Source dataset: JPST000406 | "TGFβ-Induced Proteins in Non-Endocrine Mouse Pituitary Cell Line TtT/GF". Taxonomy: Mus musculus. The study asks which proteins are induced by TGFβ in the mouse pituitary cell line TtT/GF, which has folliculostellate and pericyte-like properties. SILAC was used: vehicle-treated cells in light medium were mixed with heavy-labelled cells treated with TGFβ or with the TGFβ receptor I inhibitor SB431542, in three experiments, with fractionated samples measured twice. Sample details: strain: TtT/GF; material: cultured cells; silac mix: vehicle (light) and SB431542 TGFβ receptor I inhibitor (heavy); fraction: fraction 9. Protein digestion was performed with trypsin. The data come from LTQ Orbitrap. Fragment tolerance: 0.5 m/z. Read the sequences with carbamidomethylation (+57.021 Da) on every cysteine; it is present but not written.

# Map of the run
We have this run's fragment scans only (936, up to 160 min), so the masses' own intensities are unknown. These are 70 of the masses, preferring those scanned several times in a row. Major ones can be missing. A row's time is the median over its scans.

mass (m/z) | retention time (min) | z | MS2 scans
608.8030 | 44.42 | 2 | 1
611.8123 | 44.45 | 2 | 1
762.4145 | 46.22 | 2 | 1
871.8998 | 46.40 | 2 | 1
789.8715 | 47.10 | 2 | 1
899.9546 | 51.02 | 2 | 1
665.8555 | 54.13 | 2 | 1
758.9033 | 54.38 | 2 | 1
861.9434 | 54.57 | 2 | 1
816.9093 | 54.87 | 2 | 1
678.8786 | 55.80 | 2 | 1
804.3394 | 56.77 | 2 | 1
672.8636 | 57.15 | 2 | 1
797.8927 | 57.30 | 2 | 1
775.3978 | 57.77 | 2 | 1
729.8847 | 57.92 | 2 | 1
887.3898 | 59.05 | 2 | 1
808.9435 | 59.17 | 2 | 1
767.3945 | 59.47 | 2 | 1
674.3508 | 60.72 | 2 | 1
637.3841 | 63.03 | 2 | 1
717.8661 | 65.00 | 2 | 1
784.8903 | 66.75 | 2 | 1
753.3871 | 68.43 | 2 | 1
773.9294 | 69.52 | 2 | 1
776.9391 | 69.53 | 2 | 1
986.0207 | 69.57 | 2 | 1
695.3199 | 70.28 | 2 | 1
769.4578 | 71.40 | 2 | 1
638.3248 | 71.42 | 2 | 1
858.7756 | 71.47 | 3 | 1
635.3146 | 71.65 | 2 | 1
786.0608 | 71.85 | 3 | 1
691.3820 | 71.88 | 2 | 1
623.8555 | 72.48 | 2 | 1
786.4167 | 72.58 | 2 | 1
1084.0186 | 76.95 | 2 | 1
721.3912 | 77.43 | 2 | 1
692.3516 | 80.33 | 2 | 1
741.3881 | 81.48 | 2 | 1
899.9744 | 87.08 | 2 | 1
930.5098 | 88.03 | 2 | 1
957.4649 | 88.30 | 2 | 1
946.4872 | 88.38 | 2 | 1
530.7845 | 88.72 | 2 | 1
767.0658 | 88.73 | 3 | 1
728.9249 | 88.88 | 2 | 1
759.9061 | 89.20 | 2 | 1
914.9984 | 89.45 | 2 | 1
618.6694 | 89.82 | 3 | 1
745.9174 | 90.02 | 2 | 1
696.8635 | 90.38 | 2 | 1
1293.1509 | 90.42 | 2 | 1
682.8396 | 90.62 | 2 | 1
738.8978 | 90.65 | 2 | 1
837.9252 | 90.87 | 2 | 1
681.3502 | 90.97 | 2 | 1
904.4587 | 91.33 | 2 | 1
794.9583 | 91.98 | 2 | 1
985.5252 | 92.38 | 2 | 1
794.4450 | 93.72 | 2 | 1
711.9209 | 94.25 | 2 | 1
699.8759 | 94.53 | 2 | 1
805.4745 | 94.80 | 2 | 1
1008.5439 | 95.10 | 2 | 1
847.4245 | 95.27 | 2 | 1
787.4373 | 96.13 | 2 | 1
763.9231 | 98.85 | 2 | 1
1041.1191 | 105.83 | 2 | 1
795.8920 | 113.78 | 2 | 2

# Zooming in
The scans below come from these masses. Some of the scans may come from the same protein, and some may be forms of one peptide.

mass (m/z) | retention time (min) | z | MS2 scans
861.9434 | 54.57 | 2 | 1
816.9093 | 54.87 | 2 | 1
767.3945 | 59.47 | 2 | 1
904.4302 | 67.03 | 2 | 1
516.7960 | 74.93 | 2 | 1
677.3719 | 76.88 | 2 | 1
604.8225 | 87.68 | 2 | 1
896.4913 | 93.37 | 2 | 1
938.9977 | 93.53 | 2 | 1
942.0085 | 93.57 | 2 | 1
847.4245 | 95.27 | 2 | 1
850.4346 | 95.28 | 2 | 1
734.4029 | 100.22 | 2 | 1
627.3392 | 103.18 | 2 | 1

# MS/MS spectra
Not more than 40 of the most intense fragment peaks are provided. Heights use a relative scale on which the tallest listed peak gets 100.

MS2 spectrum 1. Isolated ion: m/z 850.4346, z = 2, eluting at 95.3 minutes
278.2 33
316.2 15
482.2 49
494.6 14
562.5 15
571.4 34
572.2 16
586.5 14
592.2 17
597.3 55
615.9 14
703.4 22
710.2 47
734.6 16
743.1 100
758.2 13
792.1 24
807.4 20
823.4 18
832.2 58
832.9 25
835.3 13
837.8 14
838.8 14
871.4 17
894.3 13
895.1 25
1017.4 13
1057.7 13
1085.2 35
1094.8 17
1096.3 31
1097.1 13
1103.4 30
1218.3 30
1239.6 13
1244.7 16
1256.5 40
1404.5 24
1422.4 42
Candidate: TLTQCSWLLDGFPR(+6)
Confidence: 99%
Other contenders: none
Protein: GTP:AMP phosphotransferase AK3, mitochondrial (Ak3, Q9WTP7)
Assigned peaks:
278.2 33 y2
316.2 15 b3
482.2 49 y4
494.6 14 n/a
562.5 15 n/a
571.4 34 n/a
572.2 16 n/a
586.5 14 n/a
592.2 17 n/a
597.3 55 y5
615.9 14 n/a
703.4 22 n/a
710.2 47 y6
734.6 16 n/a
743.1 100 y12++
758.2 13 n/a
792.1 24 n/a
807.4 20 n/a
823.4 18 y7
832.2 58 n/a
832.9 25 n/a
835.3 13 n/a
837.8 14 n/a
838.8 14 n/a
871.4 17 n/a
894.3 13 n/a
895.1 25 n/a
1017.4 13 n/a
1057.7 13 n/a
1085.2 35 n/a
1094.8 17 n/a
1096.3 31 y9
1097.1 13 y9 iso1
1103.4 30 b9
1218.3 30 b10
1239.6 13 y10-NH3
1244.7 16 n/a
1256.5 40 y10
1404.5 24 b12-H2O
1422.4 42 b12

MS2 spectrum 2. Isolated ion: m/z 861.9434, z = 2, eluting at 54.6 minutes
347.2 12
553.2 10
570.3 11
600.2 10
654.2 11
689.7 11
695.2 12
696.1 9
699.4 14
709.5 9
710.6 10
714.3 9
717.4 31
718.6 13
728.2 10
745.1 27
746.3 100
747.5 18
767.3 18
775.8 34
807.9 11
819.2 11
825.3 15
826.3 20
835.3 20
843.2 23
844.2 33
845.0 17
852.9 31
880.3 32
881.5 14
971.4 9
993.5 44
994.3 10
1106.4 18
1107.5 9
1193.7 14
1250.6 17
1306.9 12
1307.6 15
Candidate: TANEGGSLLYEQLGHK(+6)
Confidence: 99%
Other contenders: none
Protein: Sodium-coupled neutral amino acid symporter 2 (Slc38a2, Q8CFE6)
Assigned peaks:
347.2 12 y3
553.2 10 n/a
570.3 11 y5-H2O
600.2 10 b7-NH3
654.2 11 n/a
689.7 11 n/a
695.2 12 n/a
696.1 9 n/a
699.4 14 y6-H2O
709.5 9 n/a
710.6 10 n/a
714.3 9 n/a
717.4 31 y6
718.6 13 y6 iso1
728.2 10 n/a
745.1 27 n/a
746.3 100 n/a
747.5 18 n/a
767.3 18 n/a
775.8 34 y14++
807.9 11 n/a
819.2 11 n/a
825.3 15 b9-H2O
826.3 20 b9-NH3
835.3 20 n/a
843.2 23 b9
844.2 33 n/a
845.0 17 n/a
852.9 31 prec-H2O++
880.3 32 y7
881.5 14 n/a
971.4 9 n/a
993.5 44 y8
994.3 10 n/a
1106.4 18 y9
1107.5 9 y9 iso1
1193.7 14 y10
1250.6 17 y11
1306.9 12 n/a
1307.6 15 y12

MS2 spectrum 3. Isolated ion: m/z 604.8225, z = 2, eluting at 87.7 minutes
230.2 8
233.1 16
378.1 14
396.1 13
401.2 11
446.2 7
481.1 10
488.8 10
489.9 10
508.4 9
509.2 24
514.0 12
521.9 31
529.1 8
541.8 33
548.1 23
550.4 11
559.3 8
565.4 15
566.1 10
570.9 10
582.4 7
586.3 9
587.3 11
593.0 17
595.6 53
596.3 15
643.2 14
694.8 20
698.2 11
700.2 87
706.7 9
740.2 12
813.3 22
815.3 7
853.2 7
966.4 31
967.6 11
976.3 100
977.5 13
Candidate: MTYIGEIFTK(+6)
Confidence: 99%
Other contenders: none
Protein: Serpin B6 (Serpinb6, Q60854)
Assigned peaks:
230.2 8 n/a
233.1 16 b2
378.1 14 b3-H2O
396.1 13 b3
401.2 11 y3
446.2 7 n/a
481.1 10 a4
488.8 10 y8++
489.9 10 n/a
508.4 9 n/a
509.2 24 b4
514.0 12 y4
521.9 31 n/a
529.1 8 n/a
541.8 33 n/a
548.1 23 b5-H2O
550.4 11 n/a
559.3 8 n/a
565.4 15 n/a
566.1 10 b5
570.9 10 n/a
582.4 7 n/a
586.3 9 n/a
587.3 11 n/a
593.0 17 n/a
595.6 53 prec-H2O++
596.3 15 n/a
643.2 14 y5
694.8 20 n/a
698.2 11 n/a
700.2 87 y6
706.7 9 n/a
740.2 12 n/a
813.3 22 y7
815.3 7 n/a
853.2 7 n/a
966.4 31 n/a
967.6 11 n/a
976.3 100 y8
977.5 13 y8 iso1

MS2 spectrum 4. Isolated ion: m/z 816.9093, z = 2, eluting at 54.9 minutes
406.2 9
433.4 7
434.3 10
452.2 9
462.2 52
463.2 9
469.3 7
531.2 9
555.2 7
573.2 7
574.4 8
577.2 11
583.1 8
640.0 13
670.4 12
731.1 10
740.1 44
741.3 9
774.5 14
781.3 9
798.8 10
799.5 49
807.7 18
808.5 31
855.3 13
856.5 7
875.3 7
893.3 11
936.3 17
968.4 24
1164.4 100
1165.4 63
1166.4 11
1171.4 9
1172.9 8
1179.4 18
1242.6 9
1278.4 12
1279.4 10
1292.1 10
Candidate: GPSLNPVLDYDHGSR(+6)
Confidence: 99%
Other contenders: none
Protein: Matrin-3 (Matr3, Q8K310)
Assigned peaks:
406.2 9 n/a
433.4 7 n/a
434.3 10 n/a
452.2 9 b5-NH3
462.2 52 y4
463.2 9 y4 iso1
469.3 7 b5
531.2 9 n/a
555.2 7 n/a
573.2 7 n/a
574.4 8 n/a
577.2 11 y5
583.1 8 n/a
640.0 13 y11++
670.4 12 n/a
731.1 10 n/a
740.1 44 y6 or y13++
741.3 9 n/a
774.5 14 n/a
781.3 9 n/a
798.8 10 n/a
799.5 49 n/a
807.7 18 prec-H2O++
808.5 31 n/a
855.3 13 y7
856.5 7 y7 iso1
875.3 7 b9-H2O
893.3 11 b9
936.3 17 n/a
968.4 24 y8
1164.4 100 y10
1165.4 63 y10 iso1
1166.4 11 n/a
1171.4 9 b11
1172.9 8 n/a
1179.4 18 n/a
1242.6 9 n/a
1278.4 12 y11
1279.4 10 y11 iso1
1292.1 10 n/a

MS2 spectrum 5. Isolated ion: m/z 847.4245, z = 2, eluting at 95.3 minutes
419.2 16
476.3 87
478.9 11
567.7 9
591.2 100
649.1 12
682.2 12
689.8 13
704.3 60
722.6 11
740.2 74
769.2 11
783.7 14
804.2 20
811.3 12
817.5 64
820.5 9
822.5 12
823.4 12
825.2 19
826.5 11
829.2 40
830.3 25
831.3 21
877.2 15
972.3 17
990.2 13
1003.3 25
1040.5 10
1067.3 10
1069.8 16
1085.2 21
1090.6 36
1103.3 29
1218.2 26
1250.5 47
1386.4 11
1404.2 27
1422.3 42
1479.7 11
Compared with scan 1, this peptide measures about 6.02 Da lighter. The peaks in common include that scan's b9, b10 and b12. Shifted by that mass: scan 1's y4 to 476.3, y5 to 591.2, y6 to 704.3, y7 to 817.5, y9 to 1090.6.
Candidate: TLTQCSWLLDGFPR
Confidence: 99%
Other contenders: none
Protein: GTP:AMP phosphotransferase AK3, mitochondrial (Ak3, Q9WTP7)
Assigned peaks:
419.2 16 y3
476.3 87 y4
478.9 11 n/a
567.7 9 n/a
591.2 100 y5
649.1 12 n/a
682.2 12 n/a
689.8 13 y11++
704.3 60 y6
722.6 11 n/a
740.2 74 y12++
769.2 11 n/a
783.7 14 n/a
804.2 20 n/a
811.3 12 n/a
817.5 64 y7
820.5 9 n/a
822.5 12 n/a
823.4 12 n/a
825.2 19 n/a
826.5 11 n/a
829.2 40 n/a
830.3 25 n/a
831.3 21 n/a
877.2 15 b7
972.3 17 b8-H2O
990.2 13 b8
1003.3 25 y8
1040.5 10 n/a
1067.3 10 n/a
1069.8 16 n/a
1085.2 21 n/a
1090.6 36 y9
1103.3 29 b9
1218.2 26 b10
1250.5 47 y10
1386.4 11 n/a
1404.2 27 n/a
1422.3 42 b12
1479.7 11 y12

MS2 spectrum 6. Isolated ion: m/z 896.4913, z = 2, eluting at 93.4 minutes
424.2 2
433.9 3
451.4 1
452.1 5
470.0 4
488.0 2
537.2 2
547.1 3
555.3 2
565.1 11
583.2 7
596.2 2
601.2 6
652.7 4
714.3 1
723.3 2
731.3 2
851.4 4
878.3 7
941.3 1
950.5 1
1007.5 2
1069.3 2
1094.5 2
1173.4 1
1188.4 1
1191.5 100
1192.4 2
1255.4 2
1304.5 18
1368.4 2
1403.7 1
Candidate: STLSVIPSGVQWIQDR(+6)
Confidence: 99%
Other contenders: none
Protein: Sulfide:quinone oxidoreductase, mitochondrial (Sqor, Q9R112)
Assigned peaks:
424.2 2 y3
433.9 3 n/a
451.4 1 n/a
452.1 5 n/a
470.0 4 b5-H2O
488.0 2 n/a
537.2 2 y4
547.1 3 n/a
555.3 2 n/a
565.1 11 n/a
583.2 7 b6-H2O
596.2 2 y10++
601.2 6 b6
652.7 4 y11++
714.3 1 n/a
723.3 2 y5
731.3 2 n/a
851.4 4 y6
878.3 7 n/a
941.3 1 n/a
950.5 1 n/a
1007.5 2 n/a
1069.3 2 n/a
1094.5 2 n/a
1173.4 1 n/a
1188.4 1 n/a
1191.5 100 y10
1192.4 2 y10 iso1
1255.4 2 n/a
1304.5 18 y11
1368.4 2 b13
1403.7 1 n/a

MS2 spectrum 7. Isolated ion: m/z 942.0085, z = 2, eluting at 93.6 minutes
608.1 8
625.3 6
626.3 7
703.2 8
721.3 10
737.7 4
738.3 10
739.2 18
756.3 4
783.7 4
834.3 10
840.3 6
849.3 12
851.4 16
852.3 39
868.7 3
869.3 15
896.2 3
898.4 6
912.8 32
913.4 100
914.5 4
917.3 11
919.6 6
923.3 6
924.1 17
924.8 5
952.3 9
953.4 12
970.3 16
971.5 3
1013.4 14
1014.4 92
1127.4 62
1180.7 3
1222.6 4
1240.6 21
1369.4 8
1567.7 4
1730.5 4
Candidate: ANLGGTEILTPLCNIYK(+6)
Confidence: 99%
Other contenders: none
Protein: von Willebrand factor A domain-containing protein 5A (Vwa5a, Q99KC8)
Assigned peaks:
608.1 8 n/a
625.3 6 b7-H2O
626.3 7 b7-NH3
703.2 8 y5
721.3 10 n/a
737.7 4 n/a
738.3 10 b8-H2O
739.2 18 b8-NH3
756.3 4 b8
783.7 4 n/a
834.3 10 n/a
840.3 6 n/a
849.3 12 y15++
851.4 16 b9-H2O
852.3 39 b9-NH3
868.7 3 n/a
869.3 15 b9
896.2 3 y7-NH3
898.4 6 n/a
912.8 32 n/a
913.4 100 y7
914.5 4 y7 iso1
917.3 11 n/a
919.6 6 n/a
923.3 6 n/a
924.1 17 n/a
924.8 5 n/a
952.3 9 b10-H2O
953.4 12 b10-NH3
970.3 16 b10
971.5 3 n/a
1013.4 14 n/a
1014.4 92 y8
1127.4 62 y9
1180.7 3 b12
1222.6 4 y10-H2O
1240.6 21 y10
1369.4 8 n/a
1567.7 4 n/a
1730.5 4 b16

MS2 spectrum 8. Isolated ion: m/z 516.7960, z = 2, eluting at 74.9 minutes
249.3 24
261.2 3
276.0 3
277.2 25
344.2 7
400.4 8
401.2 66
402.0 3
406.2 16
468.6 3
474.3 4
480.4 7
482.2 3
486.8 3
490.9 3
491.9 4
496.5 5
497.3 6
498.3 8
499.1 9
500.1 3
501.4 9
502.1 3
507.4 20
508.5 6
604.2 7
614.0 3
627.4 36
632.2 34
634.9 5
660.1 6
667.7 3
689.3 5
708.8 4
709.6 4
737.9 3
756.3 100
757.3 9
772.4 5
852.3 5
Candidate: YLELLGYR(+6)
Confidence: 99%
Other contenders: none
Protein: Protein transport protein Sec31A (Sec31a, Q3UPL0)
Assigned peaks:
249.3 24 a2
261.2 3 n/a
276.0 3 n/a
277.2 25 b2
344.2 7 y2
400.4 8 n/a
401.2 66 y3
402.0 3 y3 iso1
406.2 16 b3
468.6 3 n/a
474.3 4 n/a
480.4 7 n/a
482.2 3 n/a
486.8 3 n/a
490.9 3 n/a
491.9 4 n/a
496.5 5 n/a
497.3 6 y4-NH3
498.3 8 n/a
499.1 9 n/a
500.1 3 n/a
501.4 9 b4-H2O
502.1 3 n/a
507.4 20 prec-H2O++
508.5 6 n/a
604.2 7 n/a
614.0 3 n/a
627.4 36 y5
632.2 34 b5
634.9 5 n/a
660.1 6 n/a
667.7 3 n/a
689.3 5 b6
708.8 4 n/a
709.6 4 n/a
737.9 3 n/a
756.3 100 y6
757.3 9 y6 iso1
772.4 5 n/a
852.3 5 n/a

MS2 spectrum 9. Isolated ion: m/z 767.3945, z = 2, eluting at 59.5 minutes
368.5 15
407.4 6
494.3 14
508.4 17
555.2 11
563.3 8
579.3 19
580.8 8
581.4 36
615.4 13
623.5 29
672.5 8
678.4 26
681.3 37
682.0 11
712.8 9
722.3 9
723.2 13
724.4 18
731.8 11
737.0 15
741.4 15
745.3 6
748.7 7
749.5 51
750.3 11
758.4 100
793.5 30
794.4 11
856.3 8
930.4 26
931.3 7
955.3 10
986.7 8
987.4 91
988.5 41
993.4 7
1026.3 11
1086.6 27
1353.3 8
Candidate: ATDCVGHDVATLLR(+6)
Confidence: 99%
Other contenders: none
Protein: Hexokinase-1 (Hk1, P17710)
Assigned peaks:
368.5 15 n/a
407.4 6 y3
494.3 14 y9++
508.4 17 y4
555.2 11 n/a
563.3 8 n/a
579.3 19 y5
580.8 8 n/a
581.4 36 n/a
615.4 13 n/a
623.5 29 n/a
672.5 8 y12-H2O++
678.4 26 y6
681.3 37 y12++
682.0 11 n/a
712.8 9 n/a
722.3 9 n/a
723.2 13 b7-H2O
724.4 18 n/a
731.8 11 y13++
737.0 15 n/a
741.4 15 b7
745.3 6 n/a
748.7 7 n/a
749.5 51 n/a
750.3 11 n/a
758.4 100 prec-H2O++
793.5 30 y7
794.4 11 y7 iso1
856.3 8 b8
930.4 26 y8
931.3 7 y8 iso1
955.3 10 b9
986.7 8 n/a
987.4 91 y9
988.5 41 y9 iso1
993.4 7 n/a
1026.3 11 b10
1086.6 27 y10
1353.3 8 b13

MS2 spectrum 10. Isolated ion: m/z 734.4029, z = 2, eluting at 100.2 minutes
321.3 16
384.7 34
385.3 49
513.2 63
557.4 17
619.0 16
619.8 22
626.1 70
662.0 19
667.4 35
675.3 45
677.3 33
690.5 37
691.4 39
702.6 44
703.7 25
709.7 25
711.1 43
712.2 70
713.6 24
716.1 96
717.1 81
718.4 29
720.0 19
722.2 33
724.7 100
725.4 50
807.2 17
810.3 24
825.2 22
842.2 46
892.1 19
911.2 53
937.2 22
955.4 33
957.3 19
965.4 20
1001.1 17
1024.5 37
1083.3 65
Candidate: SNEILTAIIQGM(ox)R(+6)
Confidence: 99%
Other contenders: none
Protein: Importin subunit beta-1 (Kpnb1, P70168)
Assigned peaks:
321.3 16 n/a
384.7 34 n/a
385.3 49 n/a
513.2 63 y4
557.4 17 n/a
619.0 16 n/a
619.8 22 n/a
626.1 70 y5
662.0 19 n/a
667.4 35 n/a
675.3 45 n/a
677.3 33 n/a
690.5 37 n/a
691.4 39 n/a
702.6 44 n/a
703.7 25 n/a
709.7 25 n/a
711.1 43 n/a
712.2 70 n/a
713.6 24 n/a
716.1 96 n/a
717.1 81 n/a
718.4 29 n/a
720.0 19 n/a
722.2 33 n/a
724.7 100 n/a
725.4 50 prec-H2O++
807.2 17 n/a
810.3 24 y7
825.2 22 b8-NH3
842.2 46 b8
892.1 19 n/a
911.2 53 y8
937.2 22 b9-H2O
955.4 33 b9
957.3 19 n/a
965.4 20 n/a
1001.1 17 n/a
1024.5 37 y9
1083.3 65 b10

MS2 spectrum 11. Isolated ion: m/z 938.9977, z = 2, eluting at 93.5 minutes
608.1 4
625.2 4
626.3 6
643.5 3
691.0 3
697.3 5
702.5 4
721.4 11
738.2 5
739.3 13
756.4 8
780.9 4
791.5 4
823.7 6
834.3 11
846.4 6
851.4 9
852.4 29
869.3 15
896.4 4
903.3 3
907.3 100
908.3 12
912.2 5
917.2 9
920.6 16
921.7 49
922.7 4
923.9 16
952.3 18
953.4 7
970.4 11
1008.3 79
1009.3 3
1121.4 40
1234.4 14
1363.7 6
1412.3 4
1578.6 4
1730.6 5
Relative to scan 7, this peptide measures about 6.02 Da lighter. Recurring here: that scan's b8, b9, b10 and b16. Shifted by that mass: scan 7's y5 to 697.3, y7 to 907.3, y8 to 1008.3, y9 to 1121.4, y10 to 1234.4.
Candidate: ANLGGTEILTPLCNIYK
Confidence: 99%
Other contenders: none
Protein: von Willebrand factor A domain-containing protein 5A (Vwa5a, Q99KC8)
Assigned peaks:
608.1 4 n/a
625.2 4 b7-H2O
626.3 6 b7-NH3
643.5 3 n/a
691.0 3 n/a
697.3 5 y5
702.5 4 n/a
721.4 11 n/a
738.2 5 b8-H2O
739.3 13 b8-NH3
756.4 8 b8
780.9 4 y14-H2O++
791.5 4 n/a
823.7 6 n/a
834.3 11 n/a
846.4 6 y15++
851.4 9 b9-H2O
852.4 29 b9-NH3
869.3 15 b9
896.4 4 n/a
903.3 3 y16++
907.3 100 y7
908.3 12 y7 iso1
912.2 5 n/a
917.2 9 n/a
920.6 16 n/a
921.7 49 n/a
922.7 4 n/a
923.9 16 n/a
952.3 18 b10-H2O
953.4 7 n/a
970.4 11 b10
1008.3 79 y8
1009.3 3 y8 iso1
1121.4 40 y9
1234.4 14 y10
1363.7 6 y11
1412.3 4 n/a
1578.6 4 y14
1730.6 5 b16

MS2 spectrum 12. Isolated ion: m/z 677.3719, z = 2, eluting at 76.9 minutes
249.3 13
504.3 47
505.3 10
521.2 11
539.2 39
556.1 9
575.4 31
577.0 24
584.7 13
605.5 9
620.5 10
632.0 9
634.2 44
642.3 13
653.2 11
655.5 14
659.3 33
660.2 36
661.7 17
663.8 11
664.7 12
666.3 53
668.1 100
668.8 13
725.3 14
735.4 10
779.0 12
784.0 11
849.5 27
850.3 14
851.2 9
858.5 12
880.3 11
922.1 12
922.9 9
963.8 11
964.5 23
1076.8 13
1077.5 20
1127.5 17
Candidate: YLLDNCAPLLR(+6)
Confidence: 99%
Other contenders: none
Protein: Stalled ribosome sensor GCN1 (Gcn1, E9PVA8)
Assigned peaks:
249.3 13 n/a
504.3 47 y4
505.3 10 n/a
521.2 11 n/a
539.2 39 y9++
556.1 9 n/a
575.4 31 y5
577.0 24 n/a
584.7 13 n/a
605.5 9 n/a
620.5 10 n/a
632.0 9 n/a
634.2 44 n/a
642.3 13 n/a
653.2 11 n/a
655.5 14 n/a
659.3 33 n/a
660.2 36 n/a
661.7 17 n/a
663.8 11 n/a
664.7 12 n/a
666.3 53 n/a
668.1 100 prec-H2O++
668.8 13 n/a
725.3 14 n/a
735.4 10 y6
779.0 12 n/a
784.0 11 n/a
849.5 27 y7
850.3 14 n/a
851.2 9 n/a
858.5 12 n/a
880.3 11 n/a
922.1 12 n/a
922.9 9 n/a
963.8 11 n/a
964.5 23 y8
1076.8 13 n/a
1077.5 20 y9
1127.5 17 n/a

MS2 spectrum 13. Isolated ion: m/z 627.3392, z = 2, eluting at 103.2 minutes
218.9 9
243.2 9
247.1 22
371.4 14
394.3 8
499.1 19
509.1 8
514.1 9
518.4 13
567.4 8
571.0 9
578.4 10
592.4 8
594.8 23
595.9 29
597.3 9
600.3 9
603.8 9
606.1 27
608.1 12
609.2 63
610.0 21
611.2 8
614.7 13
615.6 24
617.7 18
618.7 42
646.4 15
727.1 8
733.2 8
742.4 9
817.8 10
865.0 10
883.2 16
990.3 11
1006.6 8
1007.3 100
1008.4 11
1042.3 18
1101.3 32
Candidate: FVFDVFQFAK(+6)
Confidence: 99%
Other contenders: none
Protein: UDP-N-acetylhexosamine pyrophosphorylase-like protein 1 (Uap1l1, Q3TW96)
Assigned peaks:
218.9 9 a2
243.2 9 n/a
247.1 22 b2
371.4 14 n/a
394.3 8 n/a
499.1 19 y4
509.1 8 b4
514.1 9 n/a
518.4 13 n/a
567.4 8 n/a
571.0 9 n/a
578.4 10 n/a
592.4 8 n/a
594.8 23 n/a
595.9 29 n/a
597.3 9 n/a
600.3 9 n/a
603.8 9 n/a
606.1 27 n/a
608.1 12 b5
609.2 63 n/a
610.0 21 n/a
611.2 8 n/a
614.7 13 n/a
615.6 24 n/a
617.7 18 n/a
618.7 42 n/a
646.4 15 y5
727.1 8 n/a
733.2 8 n/a
742.4 9 n/a
817.8 10 n/a
865.0 10 n/a
883.2 16 b7
990.3 11 y8-NH3
1006.6 8 n/a
1007.3 100 y8
1008.4 11 y8 iso1
1042.3 18 n/a
1101.3 32 b9

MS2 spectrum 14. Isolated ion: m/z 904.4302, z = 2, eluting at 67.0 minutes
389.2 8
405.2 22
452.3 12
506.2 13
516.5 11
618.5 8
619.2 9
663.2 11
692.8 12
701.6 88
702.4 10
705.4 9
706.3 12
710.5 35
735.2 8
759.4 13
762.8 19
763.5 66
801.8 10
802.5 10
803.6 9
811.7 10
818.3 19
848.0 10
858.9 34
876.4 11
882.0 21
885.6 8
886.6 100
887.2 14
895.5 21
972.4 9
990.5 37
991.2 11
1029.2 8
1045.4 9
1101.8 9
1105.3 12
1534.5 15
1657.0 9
Candidate: ICDQWDNLGSLTHSR(+6)
Confidence: 99%
Other contenders: none
Protein: Alpha-actinin-4 (Actn4, P57780)
Assigned peaks:
389.2 8 b3
405.2 22 y3
452.3 12 n/a
506.2 13 y4
516.5 11 n/a
618.5 8 n/a
619.2 9 y5
663.2 11 n/a
692.8 12 n/a
701.6 88 y12-H2O++
702.4 10 n/a
705.4 9 n/a
706.3 12 y6
710.5 35 y12++
735.2 8 n/a
759.4 13 n/a
762.8 19 n/a
763.5 66 y7
801.8 10 n/a
802.5 10 n/a
803.6 9 n/a
811.7 10 n/a
818.3 19 b6
848.0 10 y14++
858.9 34 n/a
876.4 11 y8
882.0 21 n/a
885.6 8 n/a
886.6 100 n/a
887.2 14 n/a
895.5 21 prec-H2O++
972.4 9 y9-H2O
990.5 37 y9
991.2 11 n/a
1029.2 8 n/a
1045.4 9 b8
1101.8 9 n/a
1105.3 12 y10
1534.5 15 y13
1657.0 9 n/a

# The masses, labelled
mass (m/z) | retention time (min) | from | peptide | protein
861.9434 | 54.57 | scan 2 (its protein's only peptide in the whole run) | TANEGGSLLYEQLGHK(+6) | Slc38a2 (rests on one peptide)
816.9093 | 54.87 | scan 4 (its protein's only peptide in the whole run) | GPSLNPVLDYDHGSR(+6) | Matr3 (rests on one peptide)
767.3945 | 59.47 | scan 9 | ATDCVGHDVATLLR(+6) | Hk1
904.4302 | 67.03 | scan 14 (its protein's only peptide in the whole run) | ICDQWDNLGSLTHSR(+6) | Actn4 (rests on one peptide)
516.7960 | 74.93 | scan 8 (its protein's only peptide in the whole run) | YLELLGYR(+6) | Sec31a (rests on one peptide)
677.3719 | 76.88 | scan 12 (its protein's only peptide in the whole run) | YLLDNCAPLLR(+6) | Gcn1 (rests on one peptide)
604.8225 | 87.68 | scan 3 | MTYIGEIFTK(+6) | Serpinb6
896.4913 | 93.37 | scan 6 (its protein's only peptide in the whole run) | STLSVIPSGVQWIQDR(+6) | Sqor (rests on one peptide)
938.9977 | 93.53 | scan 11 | ANLGGTEILTPLCNIYK | Vwa5a
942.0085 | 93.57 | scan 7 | ANLGGTEILTPLCNIYK(+6) | Vwa5a
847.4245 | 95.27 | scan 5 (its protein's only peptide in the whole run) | TLTQCSWLLDGFPR | Ak3 (rests on one peptide)
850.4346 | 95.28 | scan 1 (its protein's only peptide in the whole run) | TLTQCSWLLDGFPR(+6) | Ak3 (rests on one peptide)
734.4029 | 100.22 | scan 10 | SNEILTAIIQGM(ox)R(+6) | Kpnb1
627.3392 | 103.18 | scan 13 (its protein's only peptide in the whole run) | FVFDVFQFAK(+6) | Uap1l1 (rests on one peptide)